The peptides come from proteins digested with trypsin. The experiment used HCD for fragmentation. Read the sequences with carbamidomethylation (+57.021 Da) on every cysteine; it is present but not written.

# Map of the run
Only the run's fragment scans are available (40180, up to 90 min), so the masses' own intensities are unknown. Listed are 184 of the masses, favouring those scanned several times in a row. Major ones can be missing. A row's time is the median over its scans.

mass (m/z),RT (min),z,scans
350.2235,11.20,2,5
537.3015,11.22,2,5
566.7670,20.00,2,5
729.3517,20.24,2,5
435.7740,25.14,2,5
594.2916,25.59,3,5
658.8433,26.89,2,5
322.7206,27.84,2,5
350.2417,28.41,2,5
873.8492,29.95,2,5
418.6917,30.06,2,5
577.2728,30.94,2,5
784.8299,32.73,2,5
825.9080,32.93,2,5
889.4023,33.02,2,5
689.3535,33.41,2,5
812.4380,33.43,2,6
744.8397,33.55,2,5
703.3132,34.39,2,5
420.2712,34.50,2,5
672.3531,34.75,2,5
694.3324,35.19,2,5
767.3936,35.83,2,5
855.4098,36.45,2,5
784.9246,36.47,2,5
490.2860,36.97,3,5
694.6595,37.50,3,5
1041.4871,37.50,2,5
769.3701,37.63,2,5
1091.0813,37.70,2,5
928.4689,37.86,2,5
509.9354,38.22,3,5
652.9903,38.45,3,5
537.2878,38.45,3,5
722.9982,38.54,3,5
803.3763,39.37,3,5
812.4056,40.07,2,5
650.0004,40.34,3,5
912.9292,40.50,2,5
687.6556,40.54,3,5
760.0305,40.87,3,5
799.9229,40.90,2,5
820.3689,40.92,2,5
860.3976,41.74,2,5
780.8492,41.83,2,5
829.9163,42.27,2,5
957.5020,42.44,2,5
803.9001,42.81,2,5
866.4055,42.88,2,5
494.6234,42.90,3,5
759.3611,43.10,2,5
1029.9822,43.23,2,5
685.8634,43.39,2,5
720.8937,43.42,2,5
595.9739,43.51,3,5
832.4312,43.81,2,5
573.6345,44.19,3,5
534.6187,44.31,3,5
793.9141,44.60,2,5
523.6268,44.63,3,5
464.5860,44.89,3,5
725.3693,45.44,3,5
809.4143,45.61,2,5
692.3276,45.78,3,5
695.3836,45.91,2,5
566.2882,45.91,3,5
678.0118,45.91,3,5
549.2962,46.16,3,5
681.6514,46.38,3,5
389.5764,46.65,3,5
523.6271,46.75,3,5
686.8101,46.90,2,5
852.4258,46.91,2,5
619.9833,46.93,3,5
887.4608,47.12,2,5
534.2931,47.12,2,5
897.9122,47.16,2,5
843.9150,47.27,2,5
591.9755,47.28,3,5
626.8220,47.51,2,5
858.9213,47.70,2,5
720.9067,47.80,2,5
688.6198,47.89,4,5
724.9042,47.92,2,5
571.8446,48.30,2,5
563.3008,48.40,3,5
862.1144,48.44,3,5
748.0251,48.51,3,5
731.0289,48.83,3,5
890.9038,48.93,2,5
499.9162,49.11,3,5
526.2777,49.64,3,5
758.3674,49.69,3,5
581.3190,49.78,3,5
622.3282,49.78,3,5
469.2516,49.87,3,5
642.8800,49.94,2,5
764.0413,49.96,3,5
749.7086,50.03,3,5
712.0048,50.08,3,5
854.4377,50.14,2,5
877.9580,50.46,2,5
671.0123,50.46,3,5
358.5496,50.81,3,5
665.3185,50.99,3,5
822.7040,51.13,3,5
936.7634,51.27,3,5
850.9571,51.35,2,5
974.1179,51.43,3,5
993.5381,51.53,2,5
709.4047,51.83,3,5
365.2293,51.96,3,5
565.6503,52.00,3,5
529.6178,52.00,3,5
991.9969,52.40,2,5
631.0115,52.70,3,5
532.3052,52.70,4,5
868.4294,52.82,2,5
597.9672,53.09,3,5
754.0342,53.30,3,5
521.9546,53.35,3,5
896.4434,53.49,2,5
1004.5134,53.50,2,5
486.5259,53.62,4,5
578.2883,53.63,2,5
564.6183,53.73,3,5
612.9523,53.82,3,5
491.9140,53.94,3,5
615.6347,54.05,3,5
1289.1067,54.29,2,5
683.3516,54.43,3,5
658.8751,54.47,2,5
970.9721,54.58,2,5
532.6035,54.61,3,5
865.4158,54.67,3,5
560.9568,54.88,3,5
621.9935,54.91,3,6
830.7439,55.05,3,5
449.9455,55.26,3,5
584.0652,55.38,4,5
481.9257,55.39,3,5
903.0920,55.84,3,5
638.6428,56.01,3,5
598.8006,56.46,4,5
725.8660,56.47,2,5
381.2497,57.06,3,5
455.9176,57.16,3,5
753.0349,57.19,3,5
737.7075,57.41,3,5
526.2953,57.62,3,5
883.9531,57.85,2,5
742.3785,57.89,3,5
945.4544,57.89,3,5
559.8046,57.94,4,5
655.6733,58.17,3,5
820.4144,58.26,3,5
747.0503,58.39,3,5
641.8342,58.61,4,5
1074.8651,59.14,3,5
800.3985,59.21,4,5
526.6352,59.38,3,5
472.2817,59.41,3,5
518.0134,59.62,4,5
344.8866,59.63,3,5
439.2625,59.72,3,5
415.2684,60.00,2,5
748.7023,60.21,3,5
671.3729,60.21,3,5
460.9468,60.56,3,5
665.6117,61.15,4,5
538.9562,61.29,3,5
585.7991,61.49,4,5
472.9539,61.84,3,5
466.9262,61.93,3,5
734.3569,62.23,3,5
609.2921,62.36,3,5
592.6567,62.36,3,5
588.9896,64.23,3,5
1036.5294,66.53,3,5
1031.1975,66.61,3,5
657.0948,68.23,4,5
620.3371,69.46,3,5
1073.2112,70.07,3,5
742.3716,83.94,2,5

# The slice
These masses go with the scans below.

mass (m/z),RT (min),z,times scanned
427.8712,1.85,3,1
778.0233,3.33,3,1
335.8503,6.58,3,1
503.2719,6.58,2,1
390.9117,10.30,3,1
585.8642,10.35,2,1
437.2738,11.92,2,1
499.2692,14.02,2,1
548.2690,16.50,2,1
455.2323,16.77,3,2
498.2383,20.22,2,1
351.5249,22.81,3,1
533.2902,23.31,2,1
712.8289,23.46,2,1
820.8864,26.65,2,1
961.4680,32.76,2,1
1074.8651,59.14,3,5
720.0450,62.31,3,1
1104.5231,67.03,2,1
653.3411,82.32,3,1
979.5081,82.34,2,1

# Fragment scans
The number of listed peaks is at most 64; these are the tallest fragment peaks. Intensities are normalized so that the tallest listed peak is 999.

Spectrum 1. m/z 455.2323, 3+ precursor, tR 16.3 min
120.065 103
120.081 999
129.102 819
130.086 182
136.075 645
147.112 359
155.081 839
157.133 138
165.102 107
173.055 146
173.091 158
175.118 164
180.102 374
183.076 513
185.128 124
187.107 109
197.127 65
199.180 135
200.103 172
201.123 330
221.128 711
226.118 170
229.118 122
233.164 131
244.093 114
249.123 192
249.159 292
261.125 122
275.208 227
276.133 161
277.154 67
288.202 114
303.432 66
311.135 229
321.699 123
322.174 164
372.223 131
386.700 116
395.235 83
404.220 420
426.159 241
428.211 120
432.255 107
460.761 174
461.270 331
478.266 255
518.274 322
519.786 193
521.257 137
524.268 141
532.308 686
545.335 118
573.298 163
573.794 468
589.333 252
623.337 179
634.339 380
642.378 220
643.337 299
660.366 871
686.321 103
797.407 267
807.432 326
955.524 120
Fragment matches:
- y1 +K, 147.112
- y2 +K, 275.208
- y4 +GE, 461.270
- y5 +A, 532.308
- y6 +Q, 660.366
- y7 +F, 807.432
- y7(2+), 404.220
- y8(2+) +L, 460.761
- y9(2+) +D, 518.274
- y1-H2O, 129.102
- y1-NH3, 130.086
- y6-NH3, 643.337
- y6-NH3(2+), 322.174
- y10-H2O(2+), 573.298
- y10-NH3(2+), 573.794
- b2-H2O, 183.076
- b3-H2O, 311.135
- b4-H2O, 426.159
- a2, 173.091
- internal-AQ, 200.103
- internal-DL-CO, 201.123
- internal-DL, 229.118
- internal-QD, 244.093
- internal-FQ, 276.133
- internal-AQDL, 428.211
- imm F, 120.081
Putative peptide: EAQDLFQAGEKK
ID confidence: very high, 99%

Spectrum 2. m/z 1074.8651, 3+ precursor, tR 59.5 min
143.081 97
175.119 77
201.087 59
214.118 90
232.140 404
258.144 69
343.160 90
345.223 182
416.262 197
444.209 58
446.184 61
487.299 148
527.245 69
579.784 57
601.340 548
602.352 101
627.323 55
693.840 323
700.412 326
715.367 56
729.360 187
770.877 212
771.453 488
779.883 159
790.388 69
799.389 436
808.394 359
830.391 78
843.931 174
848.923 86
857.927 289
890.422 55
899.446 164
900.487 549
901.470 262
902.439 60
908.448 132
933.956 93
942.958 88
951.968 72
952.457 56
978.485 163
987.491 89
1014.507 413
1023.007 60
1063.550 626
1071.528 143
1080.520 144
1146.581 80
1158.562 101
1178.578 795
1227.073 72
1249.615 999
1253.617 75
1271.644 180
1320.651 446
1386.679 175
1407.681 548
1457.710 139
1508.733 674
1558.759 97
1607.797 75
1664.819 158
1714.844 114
Fragment matches:
- y1 +R, 175.119
- y2 +G, 232.140
- y3 +I, 345.223
- y4 +A, 416.262
- y5 +A, 487.299
- y6 +N, 601.340
- y7 +V, 700.412
- y9 +EA, 900.487
- y10 +Y, 1063.550
- y11 +D, 1178.578
- y12 +A, 1249.615
- y13 +A, 1320.651
- y14 +S, 1407.681
- y15 +T, 1508.733
- y16 +V, 1607.797
- y17 +G, 1664.819
- y18(2+) +S[Formyl], 890.422
- b2 +AA, 143.081
- b3 +A, 214.118
- b4 +E, 343.160
- b16, 1558.759
- b16(2+), 779.883
- b17(2+) +G, 808.394
- b18 +V, 1714.844
- b18(2+), 857.927
- b19(2+) +T, 908.448
- b20(2+) +S, 951.968
- b21(2+) +A, 987.491
- b22(2+) +A, 1023.007
- b23(2+) +D, 1080.520
- b8-NH3, 799.389
- b16-H2O(2+), 770.877
- b18-H2O(2+), 848.923
- b19-H2O(2+), 899.446
- b20-H2O(2+), 942.958
- b21-H2O(2+), 978.485
- internal-AE, 201.087
- internal-IGS, 258.144
Putative peptide: AAAEAHHKAIGSIDAS[Formyl]GVTSAADYEAVNAAIGR
ID confidence: low, 40%
Other contenders: AAAEAHHKAIGS[Formyl]IDASGVTSAADYEAVNAAIGR - very low, 30%; AAAEAHHK[Formyl]AIGSIDASGVTSAADYEAVNAAIGR - very low, 15%; other - very low, 15%

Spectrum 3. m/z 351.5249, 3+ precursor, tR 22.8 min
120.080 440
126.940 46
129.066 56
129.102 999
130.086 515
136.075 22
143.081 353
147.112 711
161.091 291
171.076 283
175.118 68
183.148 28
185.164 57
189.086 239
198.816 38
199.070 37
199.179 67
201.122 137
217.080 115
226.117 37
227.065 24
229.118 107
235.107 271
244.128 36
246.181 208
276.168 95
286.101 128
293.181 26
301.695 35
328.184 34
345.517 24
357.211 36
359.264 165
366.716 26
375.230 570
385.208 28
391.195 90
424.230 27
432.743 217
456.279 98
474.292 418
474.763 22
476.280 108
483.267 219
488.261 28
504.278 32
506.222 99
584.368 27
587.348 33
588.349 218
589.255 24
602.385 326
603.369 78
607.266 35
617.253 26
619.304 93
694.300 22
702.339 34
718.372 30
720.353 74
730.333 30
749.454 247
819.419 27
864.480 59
Fragment matches:
- y1 +K, 147.112
- y2 +V, 246.181
- y3 +L, 359.264
- y4 +D, 474.292
- y5 +K, 602.385
- y5(2+), 301.695
- y6 +F, 749.454
- y6(2+), 375.230
- y7 +D, 864.480
- y7(2+), 432.743
- y8(2+) +T, 483.267
- b2 +ST, 189.086
- b6, 694.300
- y1-H2O, 129.102
- y1-NH3, 130.086
- y4-H2O, 456.279
- y5-NH3(2+), 293.181
- y6-NH3(2+), 366.716
- y7-NH3(2+), 424.230
- b2-H2O, 171.076
- b3-H2O, 286.101
- a2, 161.091
- prec-H2O(3+), 345.517
- internal-TD-H2O, 199.070
- internal-DL-CO, 201.122
- internal-TD, 217.080
- internal-DL, 229.118
- internal-KD, 244.128
- internal-FK, 276.168
- internal-DLV, 328.184
- internal-KDL, 357.211
- internal-DFK, 391.195
- internal-FKDL, 504.278
- internal-DFKD, 506.222
- imm F, 120.080
Putative peptide: STDFKDLVK
ID confidence: very high, 99%

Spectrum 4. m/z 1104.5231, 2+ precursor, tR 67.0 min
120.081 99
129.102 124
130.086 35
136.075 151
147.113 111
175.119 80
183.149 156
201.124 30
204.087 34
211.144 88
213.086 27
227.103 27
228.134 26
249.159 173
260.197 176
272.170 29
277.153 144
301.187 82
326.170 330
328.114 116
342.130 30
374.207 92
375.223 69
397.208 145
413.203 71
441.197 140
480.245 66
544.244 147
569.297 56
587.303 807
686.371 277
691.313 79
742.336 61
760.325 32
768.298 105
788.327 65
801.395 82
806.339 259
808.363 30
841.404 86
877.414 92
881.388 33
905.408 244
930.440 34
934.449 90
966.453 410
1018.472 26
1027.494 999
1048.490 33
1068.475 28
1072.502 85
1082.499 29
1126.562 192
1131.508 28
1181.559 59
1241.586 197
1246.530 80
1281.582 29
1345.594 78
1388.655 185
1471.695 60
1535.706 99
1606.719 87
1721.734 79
Fragment matches:
- y1 +K, 147.113
- y2 +I, 260.197
- y3 +D, 375.223
- y5 +PD, 587.303
- y6 +V, 686.371
- y7 +D, 801.395
- y8 +E, 930.440
- y9 +P, 1027.494
- y10 +V, 1126.562
- y11 +D, 1241.586
- y12 +F, 1388.655
- y13 +M[Oxidation], 1535.706
- y14 +A, 1606.719
- y15 +D, 1721.734
- y17(2+) +PL, 966.453
- b2 +IY, 277.153
- b3 +P, 374.207
- b9, 1082.499
- b10 +V, 1181.559
- y1-H2O, 129.102
- y1-NH3, 130.086
- y5-H2O, 569.297
- y13-CH4SO, 1471.695
- y17-CH4SO(2+), 934.449
- a2, 249.159
- internal-PL-CO, 183.149
- internal-PL, 211.144
- internal-PD, 213.086
- internal-PE, 227.103
- internal-PLD, 326.170
- internal-PDD, 328.114
- internal-PED, 342.130
- internal-PLDA, 397.208
- internal-DVPE, 441.197
- internal-PLDAM[Oxidation], 544.244
- internal-PLDAM[Oxidation]F, 691.313
- imm F, 120.081
- imm Y, 136.075
Putative peptide: IYPLDAM[Oxidation]FDVPEDVPDDIK
ID confidence: very high, 99%

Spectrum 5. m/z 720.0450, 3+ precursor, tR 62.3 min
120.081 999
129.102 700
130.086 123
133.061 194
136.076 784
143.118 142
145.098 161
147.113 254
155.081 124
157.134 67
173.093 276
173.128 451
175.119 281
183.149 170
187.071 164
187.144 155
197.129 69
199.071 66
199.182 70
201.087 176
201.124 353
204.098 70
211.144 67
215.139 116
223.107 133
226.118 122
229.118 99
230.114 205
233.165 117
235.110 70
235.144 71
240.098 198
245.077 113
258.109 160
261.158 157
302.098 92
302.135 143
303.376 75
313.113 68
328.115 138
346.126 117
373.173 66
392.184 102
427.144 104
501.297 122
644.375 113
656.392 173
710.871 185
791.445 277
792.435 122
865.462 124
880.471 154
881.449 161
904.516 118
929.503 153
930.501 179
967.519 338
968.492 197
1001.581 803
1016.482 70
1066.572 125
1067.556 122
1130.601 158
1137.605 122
Fragment matches:
- y1 +R, 175.119
- y5, 644.375
- y6 +F, 791.445
- y7 +L, 904.516
- y8 +P, 1001.581
- y8(2+), 501.297
- b2 +TV, 201.124
- a2, 173.128
- imm F, 120.081
Putative peptide: TVNDTIQQQEPLFEQLVR
ID confidence: high, 90%

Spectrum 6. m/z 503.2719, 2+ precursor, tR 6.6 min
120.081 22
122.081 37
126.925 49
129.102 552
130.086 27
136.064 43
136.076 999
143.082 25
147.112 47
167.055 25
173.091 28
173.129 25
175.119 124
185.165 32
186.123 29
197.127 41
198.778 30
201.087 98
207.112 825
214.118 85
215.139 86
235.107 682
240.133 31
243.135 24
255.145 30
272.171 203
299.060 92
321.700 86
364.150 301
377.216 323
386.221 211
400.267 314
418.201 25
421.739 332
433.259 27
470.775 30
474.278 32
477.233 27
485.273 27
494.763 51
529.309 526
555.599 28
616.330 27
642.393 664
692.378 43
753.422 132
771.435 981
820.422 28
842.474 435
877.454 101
Fragment matches:
- y1 +R, 175.119
- y2 +P, 272.171
- y3 +K, 400.267
- y4 +E, 529.309
- y5 +I, 642.393
- y5(2+), 321.700
- y6 +E, 771.435
- y6(2+), 386.221
- y7 +A, 842.474
- y7(2+), 421.739
- b2 +YA, 235.107
- b3 +E, 364.150
- b4 +I, 477.233
- y2-NH3, 255.145
- y6-H2O, 753.422
- y6-H2O(2+), 377.216
- a2, 207.112
- prec-NH3(2+), 494.763
- internal-AE-CO, 173.091
- internal-AE, 201.087
- internal-EI-CO, 215.139
- internal-EI, 243.135
- imm Y, 136.076
Putative peptide: YAEIEKPR
ID confidence: very high, 99%

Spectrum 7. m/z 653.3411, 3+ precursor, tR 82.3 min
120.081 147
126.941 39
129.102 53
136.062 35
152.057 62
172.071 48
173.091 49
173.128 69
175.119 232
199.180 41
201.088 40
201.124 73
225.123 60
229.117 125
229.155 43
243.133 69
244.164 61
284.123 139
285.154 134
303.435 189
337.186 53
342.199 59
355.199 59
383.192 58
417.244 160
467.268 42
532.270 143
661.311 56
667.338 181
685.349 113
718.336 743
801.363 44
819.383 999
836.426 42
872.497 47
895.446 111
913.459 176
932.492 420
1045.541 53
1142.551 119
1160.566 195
Fragment matches:
- y1 +R, 175.119
- y3 +LE, 417.244
- y4 +D, 532.270
- y5 +E, 661.311
- y6 +G, 718.336
- y7 +T, 819.383
- y9 +LL, 1045.541
- y10 +D, 1160.566
- b2 +EA, 201.088
- b7, 685.349
- b9 +ID, 913.459
- y7-H2O, 801.363
- y10-H2O, 1142.551
- b3-H2O, 284.123
- b4-H2O, 383.192
- b7-H2O, 667.338
- b9-H2O, 895.446
- a2, 173.091
- internal-GN, 172.071
- internal-TV-CO, 173.128
- internal-TV, 201.124
- internal-LE-H2O, 225.123
- internal-ID, 229.117
- internal-LE, 243.133
- internal-GNL, 285.154
- internal-LID, 342.199
Putative peptide: EATVGNLIDLLTGEDLER
ID confidence: very high, 99%

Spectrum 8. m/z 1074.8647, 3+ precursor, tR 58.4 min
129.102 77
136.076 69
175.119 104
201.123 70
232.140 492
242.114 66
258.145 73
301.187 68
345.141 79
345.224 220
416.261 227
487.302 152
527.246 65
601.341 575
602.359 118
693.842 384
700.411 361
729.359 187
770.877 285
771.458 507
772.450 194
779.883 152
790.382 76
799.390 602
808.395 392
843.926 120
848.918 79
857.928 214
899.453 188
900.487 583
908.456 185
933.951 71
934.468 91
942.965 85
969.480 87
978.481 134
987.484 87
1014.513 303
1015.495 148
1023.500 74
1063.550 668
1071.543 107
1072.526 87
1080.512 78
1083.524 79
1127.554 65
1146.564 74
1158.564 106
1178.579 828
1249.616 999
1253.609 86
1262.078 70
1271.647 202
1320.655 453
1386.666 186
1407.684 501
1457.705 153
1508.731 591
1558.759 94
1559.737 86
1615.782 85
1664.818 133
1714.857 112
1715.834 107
Fragment matches:
- y1 +R, 175.119
- y2 +G, 232.140
- y3 +I, 345.224
- y4 +A, 416.261
- y5 +A, 487.302
- y6 +N, 601.341
- y7 +V, 700.411
- y9 +EA, 900.487
- y10 +Y, 1063.550
- y11 +D, 1178.579
- y12 +A, 1249.616
- y13 +A, 1320.655
- y14 +S, 1407.684
- y15 +T, 1508.731
- y17 +GV, 1664.818
- y22(2+), 1083.524
- b16, 1558.759
- b16(2+), 779.883
- b17 +G, 1615.782
- b17(2+), 808.395
- b18 +V, 1714.857
- b18(2+), 857.928
- b19(2+) +T, 908.456
- b21(2+) +SA, 987.484
- b23(2+) +AD, 1080.512
- b26(2+) +YEA, 1262.078
- b8-NH3, 799.390
- b12-NH3, 1127.554
- b16-H2O(2+), 770.877
- b18-H2O(2+), 848.918
- b19-H2O(2+), 899.453
- b20-H2O(2+), 942.965
- b21-H2O(2+), 978.481
- internal-SI, 201.123
- internal-IGS, 258.145
- internal-SAAD, 345.141
- imm Y, 136.076
Putative peptide: AAAEAHHKAIGSIDAS[Formyl]GVTSAADYEAVNAAIGR
ID confidence: very low, 35%
Other contenders: AAAEAHHKAIGS[Formyl]IDASGVTSAADYEAVNAAIGR - very low, 30%; AAAEAHHK[Formyl]AIGSIDASGVTSAADYEAVNAAIGR - very low, 10%; other - very low, 25%

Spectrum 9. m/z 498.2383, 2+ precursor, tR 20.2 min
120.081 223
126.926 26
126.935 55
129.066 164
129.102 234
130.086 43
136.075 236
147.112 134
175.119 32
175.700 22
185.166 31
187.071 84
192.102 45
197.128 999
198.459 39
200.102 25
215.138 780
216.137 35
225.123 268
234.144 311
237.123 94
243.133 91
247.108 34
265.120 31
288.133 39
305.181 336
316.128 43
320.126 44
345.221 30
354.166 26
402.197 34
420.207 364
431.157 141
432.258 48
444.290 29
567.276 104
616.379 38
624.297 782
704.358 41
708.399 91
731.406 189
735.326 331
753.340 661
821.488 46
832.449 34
Fragment matches:
- y1 +K, 147.112
- y2 +S, 234.144
- y3 +A, 305.181
- y4 +D, 420.207
- y5 +F, 567.276
- y6 +G, 624.297
- y7 +E, 753.340
- b2 +EI, 243.133
- y1-H2O, 129.102
- y1-NH3, 130.086
- y2-H2O, 216.137
- y4-H2O, 402.197
- y7-H2O, 735.326
- b2-H2O, 225.123
- b3-H2O, 354.166
- a2, 215.138
- internal-EG, 187.071
- internal-GFD, 320.126
- imm F, 120.081
Putative peptide: EIEGFDASK
ID confidence: very high, 99%
Likely also present: YTDAISAVR (2+), giving y1 175.119, b2 265.120, y3 345.221, y4 432.258, y6 616.379, y7 731.406, y8 832.449

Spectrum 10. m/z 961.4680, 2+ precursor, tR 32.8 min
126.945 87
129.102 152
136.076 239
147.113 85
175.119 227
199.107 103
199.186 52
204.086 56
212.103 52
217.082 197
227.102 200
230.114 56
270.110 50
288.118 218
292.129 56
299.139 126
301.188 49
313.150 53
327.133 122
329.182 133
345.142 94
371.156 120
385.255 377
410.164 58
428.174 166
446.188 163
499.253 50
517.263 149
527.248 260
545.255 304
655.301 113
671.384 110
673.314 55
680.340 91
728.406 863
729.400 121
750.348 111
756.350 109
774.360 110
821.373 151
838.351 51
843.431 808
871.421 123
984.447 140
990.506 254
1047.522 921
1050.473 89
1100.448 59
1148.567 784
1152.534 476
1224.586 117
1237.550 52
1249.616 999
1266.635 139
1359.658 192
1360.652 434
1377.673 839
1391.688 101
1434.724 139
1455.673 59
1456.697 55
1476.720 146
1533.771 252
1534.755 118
Fragment matches:
- y1 +R, 175.119
- y3 +PI, 385.255
- y6 +GTQ, 671.384
- y7 +G, 728.406
- y8 +N[Deamidated], 843.431
- y9 +F, 990.506
- y10 +G, 1047.522
- y11 +T, 1148.567
- y12 +T, 1249.616
- y13 +Q, 1377.673
- y15 +GV, 1533.771
- b2 +TD, 217.082
- b3 +A, 288.118
- b5 +TG, 446.188
- b6 +V, 545.255
- b7 +Q, 673.314
- b8 +T, 774.360
- y13-H2O, 1359.658
- y13-NH3, 1360.652
- y13-H2O(2+), 680.340
- b3-H2O, 270.110
- b4-H2O, 371.156
- b5-H2O, 428.174
- b6-H2O, 527.248
- b7-H2O, 655.301
- b8-H2O, 756.350
- a6, 517.263
- internal-QT-H2O, 212.103
- internal-QT, 230.114
- internal-VQT, 329.182
- internal-DATG, 345.142
Putative peptide: TDATGVQTTGFN[Deamidated]GGTQPIR
ID confidence: very high, 99%

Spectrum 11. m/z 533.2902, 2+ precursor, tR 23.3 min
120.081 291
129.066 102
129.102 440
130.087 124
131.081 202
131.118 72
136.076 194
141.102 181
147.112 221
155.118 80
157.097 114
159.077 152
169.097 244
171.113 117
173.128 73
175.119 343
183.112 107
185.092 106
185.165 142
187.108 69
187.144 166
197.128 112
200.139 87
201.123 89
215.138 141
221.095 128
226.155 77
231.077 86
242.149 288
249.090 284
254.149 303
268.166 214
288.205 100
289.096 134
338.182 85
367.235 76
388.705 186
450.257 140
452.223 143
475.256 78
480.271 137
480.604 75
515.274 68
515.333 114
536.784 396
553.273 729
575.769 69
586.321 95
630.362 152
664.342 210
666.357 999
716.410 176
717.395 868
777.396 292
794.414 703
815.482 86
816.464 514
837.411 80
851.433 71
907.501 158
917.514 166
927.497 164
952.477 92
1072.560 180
Fragment matches:
- y1 +R, 175.119
- y2 +Y, 338.182
- y3 +N, 452.223
- y4 +T, 553.273
- y5 +I, 666.357
- y6 +Q, 794.414
- y7 +L, 907.501
- b2 +GT, 159.077
- y6-NH3, 777.396
- y6-H2O(2+), 388.705
- b3-H2O, 254.149
- a2, 131.081
- imm Y, 136.076
Putative peptide: GTLQITNYR
ID confidence: very high, 99%

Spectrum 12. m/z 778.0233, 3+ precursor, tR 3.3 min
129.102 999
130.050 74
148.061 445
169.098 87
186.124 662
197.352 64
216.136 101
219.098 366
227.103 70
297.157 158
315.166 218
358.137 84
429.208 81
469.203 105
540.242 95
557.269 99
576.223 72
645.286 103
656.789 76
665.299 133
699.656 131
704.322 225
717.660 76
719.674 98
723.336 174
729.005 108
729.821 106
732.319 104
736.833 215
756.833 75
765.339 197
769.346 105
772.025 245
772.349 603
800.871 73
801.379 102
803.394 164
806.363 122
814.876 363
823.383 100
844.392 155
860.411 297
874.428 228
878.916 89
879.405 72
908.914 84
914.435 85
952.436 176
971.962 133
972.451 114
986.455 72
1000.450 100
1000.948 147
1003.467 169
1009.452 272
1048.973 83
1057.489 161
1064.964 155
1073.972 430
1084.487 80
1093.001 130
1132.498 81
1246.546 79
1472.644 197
Fragment matches:
- y1 +E, 148.061
- y2 +A, 219.098
- y6, 576.223
- y7 +K, 704.322
- y8 +V, 803.394
- y9 +A, 874.428
- y10 +E, 1003.467
- y11 +E, 1132.498
- y12 +N, 1246.546
- y14 +PE, 1472.644
- y14(2+), 736.833
- y15(2+) +K, 800.871
- y16(2+) +S, 844.392
- y17(2+) +E, 908.914
- y18(2+) +S, 952.436
- y19(2+) +N, 1009.452
- y20(2+) +E, 1073.972
- b2 +GK, 186.124
- b3 +E, 315.166
- b4 +N, 429.208
- b6 +SE, 645.286
- b7 +S, 732.319
- b8 +K, 860.411
- b12(2+), 665.299
- b13(2+) +E, 729.821
- b14(2+) +A, 765.339
- b15(2+) +V, 814.876
- b16(2+) +K, 878.916
- b17(2+) +A, 914.435
- b18(2+) +D, 971.962
- b19(2+) +G, 1000.450
- b20(2+) +N, 1057.489
- b21(2+) +A, 1093.001
- y1-H2O, 130.050
- y10-NH3, 986.455
- y19-NH3(2+), 1000.948
- y20-H2O(2+), 1064.964
- b2-NH3, 169.098
- b3-H2O, 297.157
- b12-NH3(2+), 656.789
- b14-NH3(2+), 756.833
- b15-NH3(2+), 806.363
- b20-NH3(2+), 1048.973
- b21-NH3(2+), 1084.487
- prec-H2O(3+), 772.025
- prec-NH3(3+), 772.349
- internal-SK, 216.136
- internal-PE, 227.103
- internal-ADGN, 358.137
- y15(2+) M+1, 801.379
Putative peptide: GKENSESKPENEEAVKADGNAE
ID confidence: very high, 99%

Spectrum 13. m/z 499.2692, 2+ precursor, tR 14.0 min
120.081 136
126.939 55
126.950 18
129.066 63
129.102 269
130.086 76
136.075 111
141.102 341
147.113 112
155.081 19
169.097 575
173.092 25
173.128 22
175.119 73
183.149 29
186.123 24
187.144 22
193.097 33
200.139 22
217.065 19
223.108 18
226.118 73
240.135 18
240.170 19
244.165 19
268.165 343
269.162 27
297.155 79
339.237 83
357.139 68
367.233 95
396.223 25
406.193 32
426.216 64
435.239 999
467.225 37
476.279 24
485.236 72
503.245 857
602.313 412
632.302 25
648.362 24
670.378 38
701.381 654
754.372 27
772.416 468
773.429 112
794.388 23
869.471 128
Fragment matches:
- y1 +K, 147.113
- y4 +SGD, 406.193
- y5 +P, 503.245
- y6 +V, 602.313
- y7 +V, 701.381
- y8 +A, 772.416
- y9 +P, 869.471
- y9(2+), 435.239
- b2 +GA, 129.066
- b3 +P, 226.118
- b4 +A, 297.155
- b5 +V, 396.223
- y1-H2O, 129.102
- y1-NH3, 130.086
- y5-H2O, 485.236
- a4, 269.162
- internal-AP-CO, 141.102
- internal-AP, 169.097
- internal-APA, 240.135
- internal-PAV, 268.165
- internal-PSGD, 357.139
- internal-PAVV, 367.233
Putative peptide: GAPAVVPSGDK
ID confidence: very high, 99%

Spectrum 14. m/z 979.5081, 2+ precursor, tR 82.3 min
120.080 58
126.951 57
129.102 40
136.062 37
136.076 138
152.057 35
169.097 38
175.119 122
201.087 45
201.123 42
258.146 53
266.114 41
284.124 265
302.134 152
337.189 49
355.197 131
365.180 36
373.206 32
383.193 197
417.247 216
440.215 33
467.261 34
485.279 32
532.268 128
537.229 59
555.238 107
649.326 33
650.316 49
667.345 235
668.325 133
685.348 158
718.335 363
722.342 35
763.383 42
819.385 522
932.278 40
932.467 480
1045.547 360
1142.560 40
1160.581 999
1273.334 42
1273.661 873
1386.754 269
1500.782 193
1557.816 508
The same neutral mass as scan 7, at another charge and at about the same time. The peaks in common include scan 7's b7, y1, y3, y4, y6, y7, y9 and y10.
Fragment matches:
- y1 +R, 175.119
- y3 +LE, 417.247
- y4 +D, 532.268
- y6 +GE, 718.335
- y7 +T, 819.385
- y8 +L, 932.467
- y9 +L, 1045.547
- y10 +D, 1160.581
- y11 +I, 1273.661
- y12 +L, 1386.754
- y13 +N, 1500.782
- y14 +G, 1557.816
- b2 +EA, 201.087
- b3 +T, 302.134
- b7, 685.348
- y10-H2O, 1142.560
- b3-H2O, 284.124
- b4-H2O, 383.193
- b5-H2O, 440.215
- b6-NH3, 555.238
- b7-H2O, 667.345
- b7-NH3, 668.325
- internal-TV, 201.123
- internal-TVG, 258.146
Putative peptide: EATVGNLIDLLTGEDLER
ID confidence: very high, 99%

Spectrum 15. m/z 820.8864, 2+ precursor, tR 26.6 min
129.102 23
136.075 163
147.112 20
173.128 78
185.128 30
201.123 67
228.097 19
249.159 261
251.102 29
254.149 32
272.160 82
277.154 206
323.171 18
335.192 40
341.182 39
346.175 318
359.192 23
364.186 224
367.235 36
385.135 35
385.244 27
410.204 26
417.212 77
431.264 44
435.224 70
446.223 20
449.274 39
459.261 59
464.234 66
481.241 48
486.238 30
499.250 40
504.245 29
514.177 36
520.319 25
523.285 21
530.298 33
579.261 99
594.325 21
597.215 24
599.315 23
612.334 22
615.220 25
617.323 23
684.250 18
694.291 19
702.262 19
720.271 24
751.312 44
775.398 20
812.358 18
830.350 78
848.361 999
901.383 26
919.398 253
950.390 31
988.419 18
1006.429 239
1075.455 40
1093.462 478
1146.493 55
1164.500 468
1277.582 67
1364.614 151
Fragment matches:
- y1 +K, 147.112
- y3 +TS, 335.192
- y4 +E, 464.234
- y5 +D, 579.261
- y6 +D, 694.291
- y7 +G, 751.312
- y8 +P, 848.361
- y9 +A, 919.398
- y10 +S, 1006.429
- y11 +S, 1093.462
- y12 +A, 1164.500
- y13 +I, 1277.582
- y14 +S, 1364.614
- b2 +LY, 277.154
- b3 +S, 364.186
- y1-H2O, 129.102
- y4-H2O, 446.223
- y8-H2O, 830.350
- y9-H2O, 901.383
- y10-H2O, 988.419
- y11-H2O, 1075.455
- y12-H2O, 1146.493
- b3-H2O, 346.175
- b4-H2O, 459.261
- b5-H2O, 530.298
- b6-H2O, 617.323
- b8-H2O, 775.398
- a2, 249.159
- internal-SI-CO, 173.128
- internal-IA, 185.128
- internal-SI, 201.123
- internal-YS, 251.102
- internal-SIA-H2O, 254.149
- internal-SIA, 272.160
- internal-SIAS, 359.192
- internal-PGDD, 385.135
- internal-YSIA, 435.224
- internal-PGDDE, 514.177
- internal-PGDDET, 615.220
- imm Y, 136.075
Putative peptide: LYSIASSAPGDDETSK
ID confidence: very high, 99%

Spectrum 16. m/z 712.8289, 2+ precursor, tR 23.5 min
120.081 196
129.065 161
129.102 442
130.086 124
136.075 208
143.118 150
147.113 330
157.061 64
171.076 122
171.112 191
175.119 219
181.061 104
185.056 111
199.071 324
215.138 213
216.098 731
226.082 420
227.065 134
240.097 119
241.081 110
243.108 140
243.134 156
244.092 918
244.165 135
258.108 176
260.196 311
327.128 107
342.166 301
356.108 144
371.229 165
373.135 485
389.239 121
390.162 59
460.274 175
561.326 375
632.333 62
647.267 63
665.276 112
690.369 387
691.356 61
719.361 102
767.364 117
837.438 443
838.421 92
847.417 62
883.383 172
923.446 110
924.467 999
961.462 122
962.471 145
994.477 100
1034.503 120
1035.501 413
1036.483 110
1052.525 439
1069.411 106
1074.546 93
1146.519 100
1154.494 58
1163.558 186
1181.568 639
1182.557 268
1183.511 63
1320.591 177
Fragment matches:
- y1 +K, 147.113
- y2 +I, 260.196
- y3 +E, 389.239
- y4 +A, 460.274
- y5 +T, 561.326
- y6 +E, 690.369
- y7 +F, 837.438
- y8 +S, 924.467
- y9 +Q, 1052.525
- y10 +E, 1181.568
- b2 +NE, 244.092
- b3 +E, 373.135
- y1-H2O, 129.102
- y1-NH3, 130.086
- y3-H2O, 371.229
- y9-NH3, 1035.501
- y10-H2O, 1163.558
- b2-H2O, 226.082
- b2-NH3, 227.065
- b3-NH3, 356.108
- a2, 216.098
- internal-EI-CO, 215.138
- internal-EQ-H2O, 240.097
- internal-EI, 243.134
- internal-EQ, 258.108
- imm F, 120.081
Putative peptide: NEEQSFETAEIK
ID confidence: very high, 99%

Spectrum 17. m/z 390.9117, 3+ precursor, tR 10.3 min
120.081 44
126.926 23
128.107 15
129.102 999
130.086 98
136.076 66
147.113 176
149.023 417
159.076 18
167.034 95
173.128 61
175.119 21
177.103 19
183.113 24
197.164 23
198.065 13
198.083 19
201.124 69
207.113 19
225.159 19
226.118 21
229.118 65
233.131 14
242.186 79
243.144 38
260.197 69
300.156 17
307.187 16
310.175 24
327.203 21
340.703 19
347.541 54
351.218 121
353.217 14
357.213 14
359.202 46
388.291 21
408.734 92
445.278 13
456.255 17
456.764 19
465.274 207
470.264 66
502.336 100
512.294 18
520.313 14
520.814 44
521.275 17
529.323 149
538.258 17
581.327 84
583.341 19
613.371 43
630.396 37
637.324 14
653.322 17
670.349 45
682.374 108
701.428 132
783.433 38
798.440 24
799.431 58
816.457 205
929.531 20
Fragment matches:
- y1 +K, 147.113
- y2 +L, 260.197
- y3 +K, 388.291
- y4 +N, 502.336
- y5 +Q, 630.396
- y6 +A, 701.428
- y6(2+), 351.218
- y7 +D, 816.457
- y7(2+), 408.734
- y8 +L, 929.531
- y8(2+), 465.274
- y9(2+) +K, 529.323
- y9(3+), 353.217
- b2 +LK, 242.186
- b7, 783.433
- y1-H2O, 129.102
- y1-NH3, 130.086
- y5-NH3, 613.371
- y5-NH3(2+), 307.187
- y7-H2O, 798.440
- y7-NH3, 799.431
- y8-NH3(2+), 456.764
- y9-H2O(2+), 520.313
- y9-NH3(2+), 520.814
- b2-NH3, 225.159
- internal-LDA, 300.156
- internal-KLD, 357.213
Putative peptide: LKLDAQNKLK
ID confidence: very high, 99%

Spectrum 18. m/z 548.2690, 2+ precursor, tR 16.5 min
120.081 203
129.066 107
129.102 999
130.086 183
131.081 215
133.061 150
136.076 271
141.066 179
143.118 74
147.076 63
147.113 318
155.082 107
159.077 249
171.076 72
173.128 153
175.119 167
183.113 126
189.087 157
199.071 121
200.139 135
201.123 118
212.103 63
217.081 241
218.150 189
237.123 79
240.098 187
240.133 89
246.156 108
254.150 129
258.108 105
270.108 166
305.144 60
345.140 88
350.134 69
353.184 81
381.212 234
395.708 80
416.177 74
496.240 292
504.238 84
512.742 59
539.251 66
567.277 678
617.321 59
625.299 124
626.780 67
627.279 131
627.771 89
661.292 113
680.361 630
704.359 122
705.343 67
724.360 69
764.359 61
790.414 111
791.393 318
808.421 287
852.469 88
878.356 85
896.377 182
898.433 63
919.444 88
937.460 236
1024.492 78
Fragment matches:
- y1 +K, 147.113
- y2 +A, 218.150
- y3 +Y, 381.212
- y4 +D, 496.240
- y5 +A, 567.277
- y6 +L, 680.361
- y7 +Q, 808.421
- y8 +E, 937.460
- y9 +S, 1024.492
- b2 +AS, 159.077
- b4 +EQ, 416.177
- y1-H2O, 129.102
- y1-NH3, 130.086
- y2-H2O, 200.139
- y2-NH3, 201.123
- y7-H2O, 790.414
- y7-NH3, 791.393
- y7-H2O(2+), 395.708
- y8-H2O, 919.444
- y9-NH3(2+), 504.238
- b2-H2O, 141.066
- b3-H2O, 270.108
- a2, 131.081
- internal-SE-CO, 189.087
- internal-SE-H2O, 199.071
- internal-SE, 217.081
- internal-EQ-H2O, 240.098
- internal-EQ, 258.108
- internal-SEQ, 345.140
- internal-ADY, 350.134
- imm Y, 136.076
Putative peptide: ASEQLADYAK
ID confidence: very high, 99%

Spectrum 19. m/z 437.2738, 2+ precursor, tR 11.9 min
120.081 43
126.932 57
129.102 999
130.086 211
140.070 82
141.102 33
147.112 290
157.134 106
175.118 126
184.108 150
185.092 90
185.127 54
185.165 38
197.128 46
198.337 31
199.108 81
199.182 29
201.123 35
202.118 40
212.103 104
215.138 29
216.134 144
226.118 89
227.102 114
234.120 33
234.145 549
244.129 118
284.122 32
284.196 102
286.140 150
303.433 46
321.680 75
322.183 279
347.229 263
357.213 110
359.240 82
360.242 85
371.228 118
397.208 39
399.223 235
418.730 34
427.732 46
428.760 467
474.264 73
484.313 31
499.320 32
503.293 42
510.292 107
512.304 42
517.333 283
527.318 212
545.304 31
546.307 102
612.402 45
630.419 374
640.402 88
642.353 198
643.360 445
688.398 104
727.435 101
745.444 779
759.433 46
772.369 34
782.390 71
Fragment matches:
- y1 +K, 147.112
- y2 +S, 234.145
- y3 +I, 347.229
- y5 +GI, 517.333
- y6 +I, 630.419
- y7 +D, 745.444
- b2 +KD, 244.129
- b3 +I, 357.213
- b5 +GI, 527.318
- b6 +I, 640.402
- b7 +S, 727.435
- y1-H2O, 129.102
- y1-NH3, 130.086
- y5-H2O, 499.320
- y6-H2O, 612.402
- b2-H2O, 226.118
- b2-NH3, 227.102
- b4-NH3, 397.208
- b4-NH3(2+), 199.108
- b5-NH3, 510.292
- a2, 216.134
- prec-NH3(2+), 428.760
- internal-IS, 201.123
- internal-IGI, 284.196
- internal-DIG, 286.140
- internal-GIIS, 371.228
- internal-DIGI, 399.223
Putative peptide: KDIGIISK
ID confidence: very high, 99%

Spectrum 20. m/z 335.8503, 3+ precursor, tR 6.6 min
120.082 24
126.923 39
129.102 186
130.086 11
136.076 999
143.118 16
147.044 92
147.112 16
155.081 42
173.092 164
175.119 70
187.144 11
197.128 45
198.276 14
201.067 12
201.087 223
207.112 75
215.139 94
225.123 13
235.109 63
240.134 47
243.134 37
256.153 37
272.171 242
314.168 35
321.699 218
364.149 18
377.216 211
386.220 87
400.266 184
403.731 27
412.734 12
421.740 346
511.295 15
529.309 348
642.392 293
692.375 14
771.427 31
The same neutral mass as scan 6, in a different charge state and at about the same time. Shared peaks include scan 6's y2, y3, y4, y5, y5(2+), y6, y6(2+) and y7(2+).
Fragment matches:
- y1 +R, 175.119
- y2 +P, 272.171
- y3 +K, 400.266
- y4 +E, 529.309
- y5 +I, 642.392
- y5(2+), 321.699
- y6 +E, 771.427
- y6(2+), 386.220
- y7(2+) +A, 421.740
- b2 +YA, 235.109
- b3 +E, 364.149
- y4-H2O, 511.295
- y4-H2O(2+), 256.153
- y6-H2O(2+), 377.216
- y7-H2O(2+), 412.734
- a2, 207.112
- internal-AE-CO, 173.092
- internal-AE, 201.087
- internal-EI-CO, 215.139
- internal-EI-H2O, 225.123
- internal-EI, 243.134
- internal-AEI, 314.168
- imm Y, 136.076
Putative peptide: YAEIEKPR
ID confidence: very high, 99%

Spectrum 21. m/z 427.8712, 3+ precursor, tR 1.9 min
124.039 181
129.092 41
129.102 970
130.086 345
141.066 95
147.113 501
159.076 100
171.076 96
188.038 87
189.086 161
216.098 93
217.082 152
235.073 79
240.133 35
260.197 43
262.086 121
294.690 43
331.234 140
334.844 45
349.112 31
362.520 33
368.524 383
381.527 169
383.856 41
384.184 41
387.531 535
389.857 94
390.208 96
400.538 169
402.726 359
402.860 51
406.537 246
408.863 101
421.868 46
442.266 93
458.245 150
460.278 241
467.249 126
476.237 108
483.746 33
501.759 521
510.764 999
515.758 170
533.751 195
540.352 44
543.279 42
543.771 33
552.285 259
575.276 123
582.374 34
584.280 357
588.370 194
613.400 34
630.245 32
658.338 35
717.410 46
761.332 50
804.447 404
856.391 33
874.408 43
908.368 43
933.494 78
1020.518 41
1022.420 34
Fragment matches:
- y1 +K, 147.113
- y2 +L, 260.197
- y3 +A, 331.234
- y4 +E, 460.278
- y5 +K, 588.370
- y5(2+), 294.690
- y6 +E, 717.410
- y7 +S, 804.447
- y7(2+), 402.726
- y8 +E, 933.494
- y8(2+), 467.249
- y9 +S, 1020.518
- y9(2+), 510.764
- y10(2+) +M[Oxidation], 584.280
- y10(3+), 389.857
- y11(3+) +G, 408.863
- b3 +GGM[Oxidation], 262.086
- b10, 1022.420
- y1-H2O, 129.102
- y1-NH3, 130.086
- y4-H2O, 442.266
- y8-H2O(2+), 458.245
- y9-H2O(2+), 501.759
- y10-CH4SO(2+), 552.285
- y10-H2O(2+), 575.276
- prec-CH4SO(3+), 406.537
- prec-H2O(3+), 421.868
- internal-SE-CO, 189.086
- internal-SE, 217.082
- internal-M[Oxidation]S, 235.073
Putative peptide: GGM[Oxidation]SESEKEALK
ID confidence: very high, 99%

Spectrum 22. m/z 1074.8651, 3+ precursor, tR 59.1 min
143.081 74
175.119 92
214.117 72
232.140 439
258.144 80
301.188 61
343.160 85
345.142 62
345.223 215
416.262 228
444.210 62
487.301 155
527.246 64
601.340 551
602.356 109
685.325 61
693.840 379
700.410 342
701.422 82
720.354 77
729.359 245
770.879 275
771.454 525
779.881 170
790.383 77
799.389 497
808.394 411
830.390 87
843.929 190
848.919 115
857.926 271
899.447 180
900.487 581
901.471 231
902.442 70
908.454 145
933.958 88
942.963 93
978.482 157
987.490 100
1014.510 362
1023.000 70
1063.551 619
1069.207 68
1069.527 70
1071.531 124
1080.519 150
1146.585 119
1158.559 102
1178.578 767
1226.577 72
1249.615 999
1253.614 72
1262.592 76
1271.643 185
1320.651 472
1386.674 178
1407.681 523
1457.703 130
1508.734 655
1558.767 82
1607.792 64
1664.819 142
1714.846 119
Fragment matches:
- y1 +R, 175.119
- y2 +G, 232.140
- y3 +I, 345.223
- y4 +A, 416.262
- y5 +A, 487.301
- y6 +N, 601.340
- y7 +V, 700.410
- y8 +A, 771.454
- y9 +E, 900.487
- y10 +Y, 1063.551
- y11 +D, 1178.578
- y12 +A, 1249.615
- y13 +A, 1320.651
- y14 +S, 1407.681
- y15 +T, 1508.734
- y16 +V, 1607.792
- y17 +G, 1664.819
- b2 +AA, 143.081
- b3 +A, 214.117
- b4 +E, 343.160
- b16, 1558.767
- b16(2+), 779.881
- b17(2+) +G, 808.394
- b18 +V, 1714.846
- b18(2+), 857.926
- b19(2+) +T, 908.454
- b21(2+) +SA, 987.490
- b22(2+) +A, 1023.000
- b23(2+) +D, 1080.519
- b25(2+) +YE, 1226.577
- b8-NH3, 799.389
- b16-H2O(2+), 770.879
- b18-H2O(2+), 848.919
- b19-H2O(2+), 899.447
- b20-H2O(2+), 942.963
- b21-H2O(2+), 978.482
- internal-GVT, 258.144
- internal-SAAD, 345.142
Putative peptide: AAAEAHHKAIGS[Formyl]IDASGVTSAADYEAVNAAIGR
ID confidence: very low, 30%
Other contenders: AAAEAHHKAIGSIDAS[Formyl]GVTSAADYEAVNAAIGR - very low, 30%; AAAEAHHK[Formyl]AIGSIDASGVTSAADYEAVNAAIGR - very low, 20%; other - very low, 20%

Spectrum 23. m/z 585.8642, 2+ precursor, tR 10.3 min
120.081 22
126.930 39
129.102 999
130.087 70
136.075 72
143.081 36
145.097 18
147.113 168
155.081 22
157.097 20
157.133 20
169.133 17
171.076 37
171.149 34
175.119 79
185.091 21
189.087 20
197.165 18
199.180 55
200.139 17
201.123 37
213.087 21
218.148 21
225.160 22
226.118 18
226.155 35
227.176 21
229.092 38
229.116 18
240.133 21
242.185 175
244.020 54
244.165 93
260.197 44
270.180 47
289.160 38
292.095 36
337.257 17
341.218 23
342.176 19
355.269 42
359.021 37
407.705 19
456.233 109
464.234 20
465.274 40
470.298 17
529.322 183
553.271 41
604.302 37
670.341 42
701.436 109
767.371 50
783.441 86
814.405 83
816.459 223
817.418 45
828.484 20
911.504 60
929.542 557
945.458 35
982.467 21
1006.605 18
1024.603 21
The same neutral mass as scan 17, at another charge and at about the same time. Recurring here: scan 17's b7, y1, y2, y6, y7, y8, y8(2+) and y9(2+).
Fragment matches:
- y1 +K, 147.113
- y2 +L, 260.197
- y6, 701.436
- y7 +D, 816.459
- y8 +L, 929.542
- y8(2+), 465.274
- y9(2+) +K, 529.322
- b2 +LK, 242.185
- b3 +L, 355.269
- b4 +D, 470.298
- b7 +AQN, 783.441
- b9 +KL, 1024.603
- y1-H2O, 129.102
- y1-NH3, 130.087
- b2-NH3, 225.160
- b3-H2O, 337.257
- b9-H2O, 1006.605
Putative peptide: LKLDAQNKLK
ID confidence: very high, 99%

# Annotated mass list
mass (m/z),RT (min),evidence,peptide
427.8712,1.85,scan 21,GGM[Oxidation]SESEKEALK
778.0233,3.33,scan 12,GKENSESKPENEEAVKADGNAE
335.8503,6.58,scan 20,YAEIEKPR
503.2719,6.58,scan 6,YAEIEKPR
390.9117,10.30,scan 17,LKLDAQNKLK
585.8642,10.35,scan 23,LKLDAQNKLK
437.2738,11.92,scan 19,KDIGIISK
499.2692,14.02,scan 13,GAPAVVPSGDK
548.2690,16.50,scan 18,ASEQLADYAK
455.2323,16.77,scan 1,EAQDLFQAGEKK
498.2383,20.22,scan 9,EIEGFDASK
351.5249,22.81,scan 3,STDFKDLVK
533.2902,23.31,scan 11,GTLQITNYR
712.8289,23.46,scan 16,NEEQSFETAEIK
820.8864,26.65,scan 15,LYSIASSAPGDDETSK
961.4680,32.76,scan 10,TDATGVQTTGFN[Deamidated]GGTQPIR
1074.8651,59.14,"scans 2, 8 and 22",AAAEAHHKAIGSIDAS[Formyl]GVTSAADYEAVNAAIGR (site uncertain)
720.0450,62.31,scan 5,TVNDTIQQQEPLFEQLVR
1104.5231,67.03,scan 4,IYPLDAM[Oxidation]FDVPEDVPDDIK
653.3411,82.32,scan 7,EATVGNLIDLLTGEDLER
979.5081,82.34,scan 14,EATVGNLIDLLTGEDLER